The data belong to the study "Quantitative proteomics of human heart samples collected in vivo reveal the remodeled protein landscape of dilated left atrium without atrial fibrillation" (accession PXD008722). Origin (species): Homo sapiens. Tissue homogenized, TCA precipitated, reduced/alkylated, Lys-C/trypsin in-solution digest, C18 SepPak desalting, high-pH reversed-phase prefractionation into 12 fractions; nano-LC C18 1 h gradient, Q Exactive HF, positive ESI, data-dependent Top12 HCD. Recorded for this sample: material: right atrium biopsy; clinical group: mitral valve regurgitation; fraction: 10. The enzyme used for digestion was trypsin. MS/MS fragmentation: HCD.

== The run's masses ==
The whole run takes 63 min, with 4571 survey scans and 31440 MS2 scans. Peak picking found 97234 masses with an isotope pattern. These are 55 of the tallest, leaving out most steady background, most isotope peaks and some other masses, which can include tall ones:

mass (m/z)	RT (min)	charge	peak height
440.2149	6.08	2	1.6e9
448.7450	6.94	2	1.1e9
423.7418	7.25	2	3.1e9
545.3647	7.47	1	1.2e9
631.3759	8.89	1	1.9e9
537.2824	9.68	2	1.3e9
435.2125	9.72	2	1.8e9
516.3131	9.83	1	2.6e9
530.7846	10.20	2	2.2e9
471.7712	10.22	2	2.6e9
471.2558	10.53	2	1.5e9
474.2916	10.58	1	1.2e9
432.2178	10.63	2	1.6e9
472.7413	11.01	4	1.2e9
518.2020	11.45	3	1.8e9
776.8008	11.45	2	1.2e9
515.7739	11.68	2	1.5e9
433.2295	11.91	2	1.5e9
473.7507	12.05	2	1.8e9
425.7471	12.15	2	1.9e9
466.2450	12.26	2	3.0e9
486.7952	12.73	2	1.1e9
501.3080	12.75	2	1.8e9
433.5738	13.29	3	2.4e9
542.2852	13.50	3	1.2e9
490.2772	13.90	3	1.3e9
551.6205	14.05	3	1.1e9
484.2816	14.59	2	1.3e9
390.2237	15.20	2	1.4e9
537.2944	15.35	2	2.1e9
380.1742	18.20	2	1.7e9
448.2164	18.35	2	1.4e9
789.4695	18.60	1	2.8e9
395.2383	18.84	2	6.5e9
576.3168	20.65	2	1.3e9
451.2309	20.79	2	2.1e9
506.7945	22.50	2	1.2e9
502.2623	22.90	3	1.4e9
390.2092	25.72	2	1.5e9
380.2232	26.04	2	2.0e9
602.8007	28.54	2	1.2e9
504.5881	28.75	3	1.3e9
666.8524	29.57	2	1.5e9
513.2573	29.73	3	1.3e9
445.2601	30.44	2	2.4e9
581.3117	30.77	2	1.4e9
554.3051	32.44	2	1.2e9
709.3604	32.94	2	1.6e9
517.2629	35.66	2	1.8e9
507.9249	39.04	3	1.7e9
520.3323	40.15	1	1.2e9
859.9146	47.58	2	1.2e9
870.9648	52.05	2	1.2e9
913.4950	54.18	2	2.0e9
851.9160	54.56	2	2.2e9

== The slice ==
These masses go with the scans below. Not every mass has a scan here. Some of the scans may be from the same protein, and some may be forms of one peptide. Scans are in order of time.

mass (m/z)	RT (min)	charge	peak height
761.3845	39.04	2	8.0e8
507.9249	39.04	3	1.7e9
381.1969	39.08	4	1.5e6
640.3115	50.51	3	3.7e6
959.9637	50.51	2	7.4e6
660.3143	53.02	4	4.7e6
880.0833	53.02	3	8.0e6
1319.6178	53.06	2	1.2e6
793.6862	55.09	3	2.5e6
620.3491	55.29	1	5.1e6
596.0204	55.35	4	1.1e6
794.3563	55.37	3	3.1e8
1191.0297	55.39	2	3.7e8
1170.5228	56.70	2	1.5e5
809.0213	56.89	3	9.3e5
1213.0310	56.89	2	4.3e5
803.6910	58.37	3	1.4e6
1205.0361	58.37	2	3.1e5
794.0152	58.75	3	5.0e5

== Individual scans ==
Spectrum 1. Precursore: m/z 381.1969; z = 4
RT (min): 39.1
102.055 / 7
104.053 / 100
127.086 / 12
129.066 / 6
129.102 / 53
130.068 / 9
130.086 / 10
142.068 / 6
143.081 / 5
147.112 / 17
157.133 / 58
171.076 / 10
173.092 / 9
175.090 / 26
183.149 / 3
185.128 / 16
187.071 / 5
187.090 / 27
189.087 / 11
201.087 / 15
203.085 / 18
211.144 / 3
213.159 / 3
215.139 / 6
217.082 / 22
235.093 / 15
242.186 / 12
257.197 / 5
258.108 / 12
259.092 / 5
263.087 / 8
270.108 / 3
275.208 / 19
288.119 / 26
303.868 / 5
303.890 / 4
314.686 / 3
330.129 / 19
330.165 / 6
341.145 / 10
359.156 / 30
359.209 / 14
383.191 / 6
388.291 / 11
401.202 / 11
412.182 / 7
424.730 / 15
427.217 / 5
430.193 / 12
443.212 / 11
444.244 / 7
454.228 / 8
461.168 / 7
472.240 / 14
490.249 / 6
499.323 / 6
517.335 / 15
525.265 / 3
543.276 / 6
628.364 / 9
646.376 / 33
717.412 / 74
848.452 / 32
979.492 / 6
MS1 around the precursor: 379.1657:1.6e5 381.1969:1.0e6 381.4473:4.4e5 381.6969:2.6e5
Ranked matches:
* AITDAAMMAEELKK, high, 99%
Protein: Myosin-6 (MYH6, P13533) (or a close relative)
Assigned peaks: 147.112 (y1), 275.208 (y2), 388.291 (y3), 517.335 (y4), 646.376 (y5), 717.412 (y6), 359.209 (y6^2), 848.452 (y7), 424.730 (y7^2), 979.492 (y8), 490.249 (y8^2), 185.128 (b2), 401.202 (b4), 472.240 (b5), 543.276 (b6), 129.102 (y1-H2O), 130.086 (y1-NH3), 257.197 (y2-H2O), 499.323 (y4-H2O), 628.364 (y5-H2O), 314.686 (y5-H2O^2), 383.191 (b4-H2O), 454.228 (b5-H2O), 525.265 (b6-H2O), 157.133 (a2), 444.244 (a5), 143.081 (internal-AA), 173.092 (internal-AE-CO), 175.090 (internal-AM-CO), 187.071 (internal-DA), 189.087 (internal-TD-CO), 201.087 (internal-AE), 203.085 (internal-AM), 215.139 (internal-IT), 217.082 (internal-TD), 235.093 (internal-MM-CO), 242.186 (internal-LK), 258.108 (internal-DAA), 259.092 (internal-EE), 263.087 (internal-MM), 270.108 (internal-TDA-H2O), 288.119 (internal-TDA), 330.129 (internal-AEE), 330.165 (internal-ITD), 359.156 (internal-TDAA), 443.212 (internal-AEEL), 461.168 (internal-MAEE), 102.055 (imm. E), 104.053 (imm. M)

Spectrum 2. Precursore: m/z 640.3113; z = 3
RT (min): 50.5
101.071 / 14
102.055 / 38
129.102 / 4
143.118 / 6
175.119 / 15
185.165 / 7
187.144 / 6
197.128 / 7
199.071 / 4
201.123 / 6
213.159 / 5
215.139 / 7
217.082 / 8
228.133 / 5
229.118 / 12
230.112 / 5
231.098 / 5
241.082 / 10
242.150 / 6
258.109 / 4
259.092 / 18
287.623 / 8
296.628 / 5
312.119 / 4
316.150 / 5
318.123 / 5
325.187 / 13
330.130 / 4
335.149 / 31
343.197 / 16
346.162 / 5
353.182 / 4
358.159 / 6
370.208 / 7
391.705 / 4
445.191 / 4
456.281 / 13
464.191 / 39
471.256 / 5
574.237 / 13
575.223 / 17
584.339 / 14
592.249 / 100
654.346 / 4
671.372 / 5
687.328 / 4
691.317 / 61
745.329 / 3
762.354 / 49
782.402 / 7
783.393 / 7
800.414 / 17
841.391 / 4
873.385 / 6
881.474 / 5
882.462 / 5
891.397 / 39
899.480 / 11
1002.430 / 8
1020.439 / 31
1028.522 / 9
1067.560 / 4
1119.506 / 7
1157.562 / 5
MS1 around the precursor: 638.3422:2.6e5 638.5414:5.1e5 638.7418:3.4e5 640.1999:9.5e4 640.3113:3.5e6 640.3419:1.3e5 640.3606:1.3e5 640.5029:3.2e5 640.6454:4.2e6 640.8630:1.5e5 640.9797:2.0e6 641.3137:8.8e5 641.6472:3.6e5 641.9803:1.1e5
Ranked matches:
* LTQLQSEVEEAVQEC[Carbamidomethyl]R, high, 99%
Protein: Myosin-6 (MYH6, P13533)
Assigned peaks: 175.119 (y1), 335.149 (y2), 464.191 (y3), 592.249 (y4), 296.628 (y4^2), 691.317 (y5), 346.162 (y5^2), 762.354 (y6), 891.397 (y7), 1020.439 (y8), 1119.506 (y9), 215.139 (b2), 343.197 (b3), 456.281 (b4), 584.339 (b5), 671.372 (b6), 800.414 (b7), 899.480 (b8), 1028.522 (b9), 1157.562 (b10), 318.123 (y2-NH3), 574.237 (y4-H2O), 575.223 (y4-NH3), 287.623 (y4-H2O^2), 745.329 (y6-NH3), 873.385 (y7-H2O), 1002.430 (y8-H2O), 197.128 (b2-H2O), 325.187 (b3-H2O), 654.346 (b6-NH3), 782.402 (b7-H2O), 783.393 (b7-NH3), 881.474 (b8-H2O), 882.462 (b8-NH3), 187.144 (a2), 199.071 (internal-SE-H2O), 201.123 (internal-EV-CO), 217.082 (internal-SE), 228.133 (internal-VQ), 229.118 (internal-EV), 230.112 (internal-TQ), 231.098 (internal-EE-CO), 241.082 (internal-EE-H2O), 242.150 (internal-QL), 258.109 (internal-QE), 259.092 (internal-EE), 312.119 (internal-EEA-H2O), 316.150 (internal-SEV), 330.130 (internal-EEA), 358.159 (internal-EVE), 370.208 (internal-QLQ), 445.191 (internal-SEVE), 471.256 (internal-TQLQ), 101.071 (imm. Q), 102.055 (imm. E)

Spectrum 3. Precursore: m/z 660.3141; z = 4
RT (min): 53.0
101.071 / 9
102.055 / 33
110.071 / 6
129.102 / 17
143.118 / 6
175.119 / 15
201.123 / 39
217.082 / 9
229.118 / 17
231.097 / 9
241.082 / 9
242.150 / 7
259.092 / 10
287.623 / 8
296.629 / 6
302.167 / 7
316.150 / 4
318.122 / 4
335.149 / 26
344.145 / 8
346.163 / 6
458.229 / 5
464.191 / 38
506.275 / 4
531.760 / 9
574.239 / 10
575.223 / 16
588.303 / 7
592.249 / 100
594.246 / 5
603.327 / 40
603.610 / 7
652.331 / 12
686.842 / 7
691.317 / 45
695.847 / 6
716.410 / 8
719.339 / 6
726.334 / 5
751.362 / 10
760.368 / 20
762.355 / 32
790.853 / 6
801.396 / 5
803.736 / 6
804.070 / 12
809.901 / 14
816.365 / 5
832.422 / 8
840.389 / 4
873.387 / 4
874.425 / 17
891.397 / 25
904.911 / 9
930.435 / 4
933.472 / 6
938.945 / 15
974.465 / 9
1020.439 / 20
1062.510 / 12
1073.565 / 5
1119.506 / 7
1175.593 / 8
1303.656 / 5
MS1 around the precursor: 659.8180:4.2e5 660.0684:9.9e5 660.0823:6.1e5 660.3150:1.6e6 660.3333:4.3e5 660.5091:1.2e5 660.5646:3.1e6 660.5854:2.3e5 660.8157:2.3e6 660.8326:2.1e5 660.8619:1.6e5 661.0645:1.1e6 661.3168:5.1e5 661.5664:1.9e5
Relative to scan 2, the neutral mass is about 719.32 Da heavier. The peaks in common include that scan's y4, y4^2, y5, y5^2, y6, y7, y8 and y9. Moved by the same mass: scan 2's b3 to 1062.510 (b9 here), b4 to 1175.593 (b10 here), b5 to 1303.656 (b11 here).
Ranked matches:
* KKMESDLTQ[Deamidated]LQSEVEEAVQEC[Carbamidomethyl]R, high, 99%
Protein: Myosin-6 (MYH6, P13533)
Assigned peaks: 175.119 (y1), 335.149 (y2), 464.191 (y3), 592.249 (y4), 296.629 (y4^2), 691.317 (y5), 346.163 (y5^2), 762.355 (y6), 891.397 (y7), 1020.439 (y8), 1119.506 (y9), 129.102 (b2^2), 719.339 (b6), 832.422 (b7), 933.472 (b8), 1062.510 (b9), 531.760 (b9^2), 1175.593 (b10), 588.303 (b10^2), 1303.656 (b11), 652.331 (b11^2), 695.847 (b12^2), 760.368 (b13^2), 809.901 (b14^2), 874.425 (b15^2), 938.945 (b16^2), 974.465 (b17^2), 318.122 (y2-NH3), 574.239 (y4-H2O), 575.223 (y4-NH3), 287.623 (y4-H2O^2), 873.387 (y7-H2O), 458.229 (b8-H2O^2), 686.842 (b12-H2O^2), 751.362 (b13-H2O^2), 801.396 (b14-NH3^2), 930.435 (b16-NH3^2), 201.123 (internal-DL-CO), 217.082 (internal-ES), 229.118 (internal-DL), 231.097 (internal-TQ[Deamidated]), 241.082 (internal-EE-H2O), 242.150 (internal-LQ), 259.092 (internal-EE), 316.150 (internal-SDL), 101.071 (imm. Q), 102.055 (imm. E)

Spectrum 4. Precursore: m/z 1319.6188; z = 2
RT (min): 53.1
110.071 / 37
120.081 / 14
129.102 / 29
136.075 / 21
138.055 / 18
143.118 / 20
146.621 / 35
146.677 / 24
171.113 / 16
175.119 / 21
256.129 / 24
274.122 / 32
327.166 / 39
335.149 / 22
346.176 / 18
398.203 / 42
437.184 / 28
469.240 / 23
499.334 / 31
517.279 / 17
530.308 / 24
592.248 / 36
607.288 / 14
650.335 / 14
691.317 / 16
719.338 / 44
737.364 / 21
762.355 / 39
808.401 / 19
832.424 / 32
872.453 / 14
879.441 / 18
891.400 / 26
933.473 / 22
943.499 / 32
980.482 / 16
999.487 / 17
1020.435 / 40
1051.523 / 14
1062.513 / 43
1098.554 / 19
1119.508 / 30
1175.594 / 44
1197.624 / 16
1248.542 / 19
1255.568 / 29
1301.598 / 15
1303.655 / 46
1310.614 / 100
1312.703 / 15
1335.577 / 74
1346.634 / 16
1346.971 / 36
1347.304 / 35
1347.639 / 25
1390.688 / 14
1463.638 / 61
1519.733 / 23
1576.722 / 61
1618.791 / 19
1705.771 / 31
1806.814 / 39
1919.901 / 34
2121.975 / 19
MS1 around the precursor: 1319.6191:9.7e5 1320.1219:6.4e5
Same neutral mass as scan 3, in a different charge state and at about the same time. Recurring here: that scan's y1, y2, y4, y5, y6, y7, y8 and y9.
Ranked matches:
* KKMESDLTQ[Deamidated]LQSEVEEAVQEC[Carbamidomethyl]R, high, 99%
Protein: Myosin-6 (MYH6, P13533)
Assigned peaks: 175.119 (y1), 335.149 (y2), 592.248 (y4), 691.317 (y5), 762.355 (y6), 891.400 (y7), 1020.435 (y8), 1119.508 (y9), 1248.542 (y10), 1335.577 (y11), 1463.638 (y12), 1576.722 (y13), 1705.771 (y14), 1806.814 (y15), 1919.901 (y16), 2121.975 (y18), 1255.568 (y21^2), 517.279 (b4), 719.338 (b6), 832.424 (b7), 933.473 (b8), 1062.513 (b9), 1175.594 (b10), 1303.655 (b11), 1390.688 (b12), 1519.733 (b13), 1618.791 (b14), 1310.614 (parent-H2O^2), 143.118 (internal-AV-CO), 171.113 (internal-AV)

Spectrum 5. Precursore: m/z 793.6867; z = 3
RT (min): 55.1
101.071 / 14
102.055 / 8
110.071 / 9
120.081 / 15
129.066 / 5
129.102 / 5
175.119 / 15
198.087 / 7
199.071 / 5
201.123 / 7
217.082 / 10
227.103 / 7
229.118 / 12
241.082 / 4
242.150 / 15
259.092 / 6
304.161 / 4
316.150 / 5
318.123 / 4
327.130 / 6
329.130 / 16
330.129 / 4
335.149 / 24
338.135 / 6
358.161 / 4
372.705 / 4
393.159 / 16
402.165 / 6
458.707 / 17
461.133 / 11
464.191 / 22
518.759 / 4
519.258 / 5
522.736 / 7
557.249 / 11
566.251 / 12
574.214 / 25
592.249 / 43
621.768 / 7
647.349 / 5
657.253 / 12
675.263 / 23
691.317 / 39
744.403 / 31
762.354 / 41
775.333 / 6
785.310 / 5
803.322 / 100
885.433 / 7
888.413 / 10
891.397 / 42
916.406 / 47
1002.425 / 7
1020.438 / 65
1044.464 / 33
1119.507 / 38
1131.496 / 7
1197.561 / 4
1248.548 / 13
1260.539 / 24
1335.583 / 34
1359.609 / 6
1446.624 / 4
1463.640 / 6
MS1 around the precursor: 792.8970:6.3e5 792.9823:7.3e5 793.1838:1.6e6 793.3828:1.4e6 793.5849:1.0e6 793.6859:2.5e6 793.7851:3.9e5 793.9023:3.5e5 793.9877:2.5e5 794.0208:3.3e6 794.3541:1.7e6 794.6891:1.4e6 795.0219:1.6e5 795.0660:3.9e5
Relative to scan 2, the neutral mass is about 460.13 Da heavier. Recurring here: scan 2's y2, y3, y4, y5, y6, y7, y8 and y9. Moved by the same mass: scan 2's b2 to 675.263 (b6 here), b3 to 803.322 (b7 here), b4 to 916.406 (b8 here), b5 to 1044.464 (b9 here), b6 to 1131.496 (b10 here).
Ranked matches:
* M[Oxidation]ESD[Dehydrated]LTQLQSEVEEAVQEC[Carbamidomethyl]R, low, 60%
* M[Oxidation]ES[Dehydrated]DLTQLQSEVEEAVQEC[Carbamidomethyl]R, very low, 15%
* M[Oxidation]ESDLT[Dehydrated]QLQSEVEEAVQEC[Carbamidomethyl]R, very low, 10%
* M[Oxidation]E[Dehydrated]SDLTQLQSEVEEAVQEC[Carbamidomethyl]R, very low, 5%
Protein: Myosin-6 (MYH6, P13533)
Assigned peaks (top candidate): 175.119 (y1), 335.149 (y2), 464.191 (y3), 592.249 (y4), 691.317 (y5), 762.354 (y6), 891.397 (y7), 1020.438 (y8), 1119.507 (y9), 1248.548 (y10), 1335.583 (y11), 1463.640 (y12), 461.133 (b4), 574.214 (b5), 675.263 (b6), 803.322 (b7), 916.406 (b8), 1044.464 (b9), 1131.496 (b10), 1260.539 (b11), 1359.609 (b12), 318.123 (y2-NH3), 1002.425 (y8-H2O), 1446.624 (y12-NH3), 657.253 (b6-H2O), 785.310 (b7-H2O), 888.413 (a8), 199.071 (internal-ES-H2O), 201.123 (internal-EV-CO), 217.082 (internal-ES), 229.118 (internal-EV), 241.082 (internal-EE-H2O), 242.150 (internal-QL), 259.092 (internal-EE), 316.150 (internal-SEV), 330.129 (internal-EEA), 358.161 (internal-EVE), 101.071 (imm. Q), 102.055 (imm. E)

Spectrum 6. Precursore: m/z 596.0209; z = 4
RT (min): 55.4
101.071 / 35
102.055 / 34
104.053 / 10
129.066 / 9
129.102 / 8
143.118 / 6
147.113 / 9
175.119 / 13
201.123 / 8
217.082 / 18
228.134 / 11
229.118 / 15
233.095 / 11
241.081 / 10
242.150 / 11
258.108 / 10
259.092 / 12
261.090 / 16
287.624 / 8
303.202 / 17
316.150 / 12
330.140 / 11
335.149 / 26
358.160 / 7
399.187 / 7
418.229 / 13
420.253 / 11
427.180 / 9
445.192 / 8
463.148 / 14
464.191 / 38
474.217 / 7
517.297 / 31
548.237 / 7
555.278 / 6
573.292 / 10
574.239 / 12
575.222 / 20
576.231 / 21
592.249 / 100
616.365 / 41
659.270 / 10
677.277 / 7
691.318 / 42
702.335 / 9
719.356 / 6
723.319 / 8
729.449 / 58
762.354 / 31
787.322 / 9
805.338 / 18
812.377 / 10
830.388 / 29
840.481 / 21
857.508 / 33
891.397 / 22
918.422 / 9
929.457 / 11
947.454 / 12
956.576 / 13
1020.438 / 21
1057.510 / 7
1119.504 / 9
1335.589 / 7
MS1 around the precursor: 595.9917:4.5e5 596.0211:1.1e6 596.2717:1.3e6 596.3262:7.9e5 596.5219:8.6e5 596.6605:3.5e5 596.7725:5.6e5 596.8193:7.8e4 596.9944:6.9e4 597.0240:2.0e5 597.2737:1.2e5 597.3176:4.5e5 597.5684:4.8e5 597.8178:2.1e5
Against scan 2, this peptide measures about 462.14 Da heavier. The peaks in common include that scan's y2, y3, y4, y5, y6, y7, y8 and y9. Shifted by that mass: that scan's b2 to 677.277 (b6 here), b3 to 805.338 (b7 here), b4 to 918.422 (b8 here).
Ranked matches:
* MESDLTQLQSEVEEAVQEC[Carbamidomethyl]R, high, 99%
Protein: Myosin-6 (MYH6, P13533)
Assigned peaks: 175.119 (y1), 335.149 (y2), 464.191 (y3), 592.249 (y4), 691.318 (y5), 762.354 (y6), 891.397 (y7), 1020.438 (y8), 1119.504 (y9), 1335.589 (y11), 261.090 (b2), 463.148 (b4), 576.231 (b5), 677.277 (b6), 805.338 (b7), 918.422 (b8), 574.239 (y4-H2O), 575.222 (y4-NH3), 287.624 (y4-H2O^2), 723.319 (y12-H2O^2), 659.270 (b6-H2O), 787.322 (b7-H2O), 233.095 (a2), 548.237 (a5), 201.123 (internal-DL-CO), 217.082 (internal-ES), 228.134 (internal-VQ), 229.118 (internal-DL), 241.081 (internal-EE-H2O), 242.150 (internal-QL), 258.108 (internal-QE), 259.092 (internal-EE), 316.150 (internal-SDL), 358.160 (internal-EVE), 445.192 (internal-ESDL), 101.071 (imm. Q), 102.055 (imm. E), 104.053 (imm. M)

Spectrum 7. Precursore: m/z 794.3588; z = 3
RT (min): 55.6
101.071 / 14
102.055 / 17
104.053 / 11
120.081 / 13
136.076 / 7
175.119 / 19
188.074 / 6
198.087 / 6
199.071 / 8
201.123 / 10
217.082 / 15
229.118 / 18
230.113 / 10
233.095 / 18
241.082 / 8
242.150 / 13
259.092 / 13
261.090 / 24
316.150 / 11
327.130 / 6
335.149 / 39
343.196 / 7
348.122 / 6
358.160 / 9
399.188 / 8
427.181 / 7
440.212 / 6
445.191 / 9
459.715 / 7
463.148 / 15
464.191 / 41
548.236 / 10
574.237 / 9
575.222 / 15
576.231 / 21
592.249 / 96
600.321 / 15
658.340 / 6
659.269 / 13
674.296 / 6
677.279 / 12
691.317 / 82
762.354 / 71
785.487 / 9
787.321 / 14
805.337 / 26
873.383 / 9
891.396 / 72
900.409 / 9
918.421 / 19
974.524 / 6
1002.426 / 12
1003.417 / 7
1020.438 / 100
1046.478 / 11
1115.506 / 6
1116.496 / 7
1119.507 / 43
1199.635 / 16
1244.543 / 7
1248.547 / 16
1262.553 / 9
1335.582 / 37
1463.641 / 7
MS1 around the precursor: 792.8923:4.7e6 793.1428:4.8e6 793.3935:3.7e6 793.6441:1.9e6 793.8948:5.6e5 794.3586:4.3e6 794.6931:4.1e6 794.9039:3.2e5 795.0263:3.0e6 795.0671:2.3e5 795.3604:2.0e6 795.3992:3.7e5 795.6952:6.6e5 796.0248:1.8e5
The same neutral mass as scan 6, in a different charge state and at about the same time. Shared peaks include that scan's y3, y4, y5, y6, y7, y8, y9 and y11.
Ranked matches:
* MESDLTQLQSEVEEAVQEC[Carbamidomethyl]R, high, 99%
Protein: Myosin-6 (MYH6, P13533)
Assigned peaks: 175.119 (y1), 335.149 (y2), 464.191 (y3), 592.249 (y4), 691.317 (y5), 762.354 (y6), 891.396 (y7), 1020.438 (y8), 1119.507 (y9), 1248.547 (y10), 1335.582 (y11), 1463.641 (y12), 261.090 (b2), 348.122 (b3), 463.148 (b4), 576.231 (b5), 677.279 (b6), 805.337 (b7), 918.421 (b8), 1046.478 (b9), 1262.553 (b11), 574.237 (y4-H2O), 575.222 (y4-NH3), 674.296 (y5-NH3), 873.383 (y7-H2O), 1002.426 (y8-H2O), 1003.417 (y8-NH3), 659.269 (b6-H2O), 787.321 (b7-H2O), 900.409 (b8-H2O), 1115.506 (b10-H2O), 1244.543 (b11-H2O), 233.095 (a2), 548.236 (a5), 199.071 (internal-ES-H2O), 201.123 (internal-DL-CO), 217.082 (internal-ES), 229.118 (internal-DL), 230.113 (internal-TQ), 241.082 (internal-EE-H2O), 242.150 (internal-QL), 259.092 (internal-EE), 316.150 (internal-SDL), 343.196 (internal-LTQ), 358.160 (internal-EVE), 445.191 (internal-ESDL), 101.071 (imm. Q), 102.055 (imm. E), 104.053 (imm. M)

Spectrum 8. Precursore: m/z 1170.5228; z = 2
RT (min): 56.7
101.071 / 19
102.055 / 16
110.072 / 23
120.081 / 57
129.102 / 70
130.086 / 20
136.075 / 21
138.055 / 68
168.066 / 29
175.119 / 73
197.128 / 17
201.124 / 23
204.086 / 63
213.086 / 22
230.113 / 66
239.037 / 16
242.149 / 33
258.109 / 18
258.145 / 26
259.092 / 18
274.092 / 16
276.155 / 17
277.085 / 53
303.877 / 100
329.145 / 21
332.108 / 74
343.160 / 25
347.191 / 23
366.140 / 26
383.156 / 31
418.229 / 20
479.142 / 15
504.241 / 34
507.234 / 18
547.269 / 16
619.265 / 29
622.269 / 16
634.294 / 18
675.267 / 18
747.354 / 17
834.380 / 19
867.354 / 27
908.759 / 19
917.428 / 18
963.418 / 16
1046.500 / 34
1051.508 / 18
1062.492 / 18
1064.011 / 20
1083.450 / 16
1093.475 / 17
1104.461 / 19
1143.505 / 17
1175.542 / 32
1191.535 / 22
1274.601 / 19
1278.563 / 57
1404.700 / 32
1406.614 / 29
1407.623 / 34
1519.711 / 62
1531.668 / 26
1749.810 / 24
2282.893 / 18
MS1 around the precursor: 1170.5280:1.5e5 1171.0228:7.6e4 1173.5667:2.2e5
Ranked matches:
* M[Oxidation]ESDLTQLQSEVEEAVQECR, high, 99%
Protein: Myosin-6 (MYH6, P13533)
Assigned peaks: 175.119 (y1), 634.294 (y5), 834.380 (y7), 963.418 (y8), 1191.535 (y10), 1406.614 (y12), 1519.711 (y13), 277.085 (b2), 479.142 (b4), 1062.492 (b9), 1278.563 (b11), 213.086 (b2-CH4SO), 675.267 (b6-H2O), 332.108 (internal-ESD), 101.071 (imm. Q), 102.055 (imm. E), 1407.623 (y12 iso1)

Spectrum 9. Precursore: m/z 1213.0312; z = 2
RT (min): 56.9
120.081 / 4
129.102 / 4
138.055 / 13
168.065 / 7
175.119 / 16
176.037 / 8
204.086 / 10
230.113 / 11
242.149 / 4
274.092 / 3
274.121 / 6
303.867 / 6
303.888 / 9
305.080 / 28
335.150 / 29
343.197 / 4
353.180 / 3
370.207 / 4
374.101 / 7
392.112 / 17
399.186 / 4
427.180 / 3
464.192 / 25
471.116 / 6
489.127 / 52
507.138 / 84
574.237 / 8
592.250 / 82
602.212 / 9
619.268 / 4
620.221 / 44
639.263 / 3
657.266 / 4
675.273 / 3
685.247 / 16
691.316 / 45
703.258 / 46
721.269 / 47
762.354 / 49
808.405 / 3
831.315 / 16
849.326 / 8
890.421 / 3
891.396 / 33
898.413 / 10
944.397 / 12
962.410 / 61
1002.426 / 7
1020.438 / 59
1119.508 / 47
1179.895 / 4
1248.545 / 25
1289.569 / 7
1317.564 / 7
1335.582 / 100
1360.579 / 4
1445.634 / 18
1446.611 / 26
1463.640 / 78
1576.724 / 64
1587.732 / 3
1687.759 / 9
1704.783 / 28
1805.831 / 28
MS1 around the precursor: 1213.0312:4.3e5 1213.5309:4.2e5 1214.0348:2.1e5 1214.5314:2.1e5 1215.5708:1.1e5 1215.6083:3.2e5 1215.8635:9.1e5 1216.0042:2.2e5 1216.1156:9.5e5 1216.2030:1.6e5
Compared with scan 7, this peptide measures about 43.99 Da heavier. Shared peaks include that scan's y5, y6, y7, y8, y9, y10, y11 and y12. Shifted by that mass: that scan's b2 to 305.080, b3 to 392.112, b4 to 507.138, b5 to 620.221, b6 to 721.269.
Ranked matches:
* [Formyl]-M[Oxidation]ESDLTQLQSEVEEAVQEC[Carbamidomethyl]R, fairly high, 90%
Protein: Myosin-6 (MYH6, P13533)
Assigned peaks: 175.119 (y1), 335.150 (y2), 464.192 (y3), 592.250 (y4), 691.316 (y5), 762.354 (y6), 891.396 (y7), 1020.438 (y8), 1119.508 (y9), 1248.545 (y10), 1335.582 (y11), 1463.640 (y12), 1576.724 (y13), 1704.783 (y14), 1805.831 (y15), 176.037 (b1), 305.080 (b2), 392.112 (b3), 507.138 (b4), 620.221 (b5), 721.269 (b6), 849.326 (b7), 962.410 (b8), 574.237 (y4-H2O), 1002.426 (y8-H2O), 1317.564 (y11-H2O), 1445.634 (y12-H2O), 1446.611 (y12-NH3), 1687.759 (y14-NH3), 374.101 (b3-H2O), 489.127 (b4-H2O), 602.212 (b5-H2O), 703.258 (b6-H2O), 831.315 (b7-H2O), 898.413 (b8-CH4SO), 944.397 (b8-H2O), 230.113 (internal-TQ), 242.149 (internal-QL), 343.197 (internal-LTQ), 370.207 (internal-QLQ)

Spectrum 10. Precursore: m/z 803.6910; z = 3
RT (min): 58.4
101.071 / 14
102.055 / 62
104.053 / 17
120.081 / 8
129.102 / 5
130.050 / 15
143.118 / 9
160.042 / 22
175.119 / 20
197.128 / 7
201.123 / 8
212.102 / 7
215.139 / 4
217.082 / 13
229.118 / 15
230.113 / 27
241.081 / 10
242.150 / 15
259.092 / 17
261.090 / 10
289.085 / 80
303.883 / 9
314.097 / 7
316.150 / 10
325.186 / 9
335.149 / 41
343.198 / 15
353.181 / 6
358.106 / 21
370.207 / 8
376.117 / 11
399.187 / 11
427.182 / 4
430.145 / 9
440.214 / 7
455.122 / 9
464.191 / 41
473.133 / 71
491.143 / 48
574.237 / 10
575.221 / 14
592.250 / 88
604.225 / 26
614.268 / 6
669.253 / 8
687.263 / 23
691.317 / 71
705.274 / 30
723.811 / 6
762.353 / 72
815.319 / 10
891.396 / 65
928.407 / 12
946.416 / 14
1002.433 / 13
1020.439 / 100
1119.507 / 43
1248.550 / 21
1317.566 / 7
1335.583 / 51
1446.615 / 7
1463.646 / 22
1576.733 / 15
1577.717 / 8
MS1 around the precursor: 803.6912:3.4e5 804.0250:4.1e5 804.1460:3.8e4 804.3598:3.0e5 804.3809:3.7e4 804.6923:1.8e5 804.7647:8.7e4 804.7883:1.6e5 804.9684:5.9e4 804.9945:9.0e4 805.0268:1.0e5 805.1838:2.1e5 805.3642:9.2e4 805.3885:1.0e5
Compared with scan 9, the neutral mass is about 16.00 Da lighter. The peaks in common include scan 9's y6, y7, y8, y9, y10, y11, y12 and y13. Shifted by that mass: that scan's b1 to 160.042, b2 to 289.085, b3 to 376.117, b4 to 491.143, b5 to 604.225.
Ranked matches:
* [Formyl]-MESDLTQLQSEVEEAVQEC[Carbamidomethyl]R, fairly high, 90%
Protein: Myosin-6 (MYH6, P13533)
Assigned peaks: 175.119 (y1), 335.149 (y2), 464.191 (y3), 592.250 (y4), 691.317 (y5), 762.353 (y6), 891.396 (y7), 1020.439 (y8), 1119.507 (y9), 1248.550 (y10), 1335.583 (y11), 1463.646 (y12), 1576.733 (y13), 160.042 (b1), 289.085 (b2), 376.117 (b3), 491.143 (b4), 604.225 (b5), 705.274 (b6), 946.416 (b8), 574.237 (y4-H2O), 575.221 (y4-NH3), 1002.433 (y8-H2O), 1317.566 (y11-H2O), 1446.615 (y12-NH3), 723.811 (y12-NH3^2), 358.106 (b3-H2O), 473.133 (b4-H2O), 687.263 (b6-H2O), 815.319 (b7-H2O), 928.407 (b8-H2O), 261.090 (a2), 197.128 (internal-LT-H2O), 201.123 (internal-DL-CO), 212.102 (internal-TQ-H2O), 215.139 (internal-LT), 217.082 (internal-ES), 229.118 (internal-DL), 230.113 (internal-TQ), 241.081 (internal-EE-H2O), 242.150 (internal-QL), 259.092 (internal-EE), 316.150 (internal-SDL), 325.186 (internal-LTQ-H2O), 343.198 (internal-LTQ), 370.207 (internal-QLQ), 101.071 (imm. Q), 102.055 (imm. E), 104.053 (imm. M)

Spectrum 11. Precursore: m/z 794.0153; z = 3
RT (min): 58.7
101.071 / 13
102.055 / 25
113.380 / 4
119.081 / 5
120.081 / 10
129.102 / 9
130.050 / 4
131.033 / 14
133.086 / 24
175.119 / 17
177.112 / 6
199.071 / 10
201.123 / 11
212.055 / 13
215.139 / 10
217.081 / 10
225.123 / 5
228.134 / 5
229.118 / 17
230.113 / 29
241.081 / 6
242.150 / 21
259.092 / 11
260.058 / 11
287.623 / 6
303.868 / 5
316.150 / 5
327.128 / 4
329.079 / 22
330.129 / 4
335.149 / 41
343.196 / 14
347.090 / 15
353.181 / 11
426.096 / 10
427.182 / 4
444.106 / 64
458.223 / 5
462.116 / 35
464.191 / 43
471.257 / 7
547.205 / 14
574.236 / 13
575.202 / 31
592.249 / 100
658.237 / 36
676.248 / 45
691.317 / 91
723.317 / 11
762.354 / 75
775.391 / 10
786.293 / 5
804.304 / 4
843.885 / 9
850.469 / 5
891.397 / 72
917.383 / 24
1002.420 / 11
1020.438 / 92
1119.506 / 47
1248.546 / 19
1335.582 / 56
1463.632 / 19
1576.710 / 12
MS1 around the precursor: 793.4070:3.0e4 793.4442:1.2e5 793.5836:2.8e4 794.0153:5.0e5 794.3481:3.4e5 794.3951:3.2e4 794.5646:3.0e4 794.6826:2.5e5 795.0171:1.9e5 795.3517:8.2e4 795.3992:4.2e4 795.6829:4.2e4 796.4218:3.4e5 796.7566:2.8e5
Ranked matches: not identified

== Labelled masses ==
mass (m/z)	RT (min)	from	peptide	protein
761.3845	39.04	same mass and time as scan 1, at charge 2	AITDAAMMAEELKK	MYH6 (or a close relative)
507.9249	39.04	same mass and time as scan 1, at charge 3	AITDAAMMAEELKK	MYH6 (or a close relative)
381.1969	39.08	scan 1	AITDAAMMAEELKK	MYH6 (or a close relative)
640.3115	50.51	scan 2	LTQLQSEVEEAVQEC[Carbamidomethyl]R	MYH6
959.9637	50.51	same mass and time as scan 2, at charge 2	LTQLQSEVEEAVQEC[Carbamidomethyl]R	MYH6
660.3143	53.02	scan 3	KKMESDLTQ[Deamidated]LQSEVEEAVQEC[Carbamidomethyl]R	MYH6
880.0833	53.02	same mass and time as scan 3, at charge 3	KKMESDLTQ[Deamidated]LQSEVEEAVQEC[Carbamidomethyl]R	MYH6
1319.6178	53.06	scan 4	KKMESDLTQ[Deamidated]LQSEVEEAVQEC[Carbamidomethyl]R	MYH6
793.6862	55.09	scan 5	M[Oxidation]ESD[Dehydrated]LTQLQSEVEEAVQEC[Carbamidomethyl]R (site uncertain)	MYH6
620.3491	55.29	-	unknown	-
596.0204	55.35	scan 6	MESDLTQLQSEVEEAVQEC[Carbamidomethyl]R	MYH6
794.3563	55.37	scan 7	MESDLTQLQSEVEEAVQEC[Carbamidomethyl]R	MYH6
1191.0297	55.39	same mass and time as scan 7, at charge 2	MESDLTQLQSEVEEAVQEC[Carbamidomethyl]R	MYH6
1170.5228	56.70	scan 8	M[Oxidation]ESDLTQLQSEVEEAVQECR	MYH6
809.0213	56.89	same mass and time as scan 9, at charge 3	[Formyl]-M[Oxidation]ESDLTQLQSEVEEAVQEC[Carbamidomethyl]R	MYH6
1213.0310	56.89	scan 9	[Formyl]-M[Oxidation]ESDLTQLQSEVEEAVQEC[Carbamidomethyl]R	MYH6
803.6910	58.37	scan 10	[Formyl]-MESDLTQLQSEVEEAVQEC[Carbamidomethyl]R	MYH6
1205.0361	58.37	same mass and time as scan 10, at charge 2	[Formyl]-MESDLTQLQSEVEEAVQEC[Carbamidomethyl]R	MYH6
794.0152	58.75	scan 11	unknown	-

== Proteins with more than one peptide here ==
- Scans 1, 2, 3, 4, 5, 6, 7, 8, 9 and 10: 4 peptides of Myosin-6 (MYH6, P13533). These scans cover residues 1730-1751 and 1760-1773 of its 1939 residues. 1 of the peptides could also come from a close relative.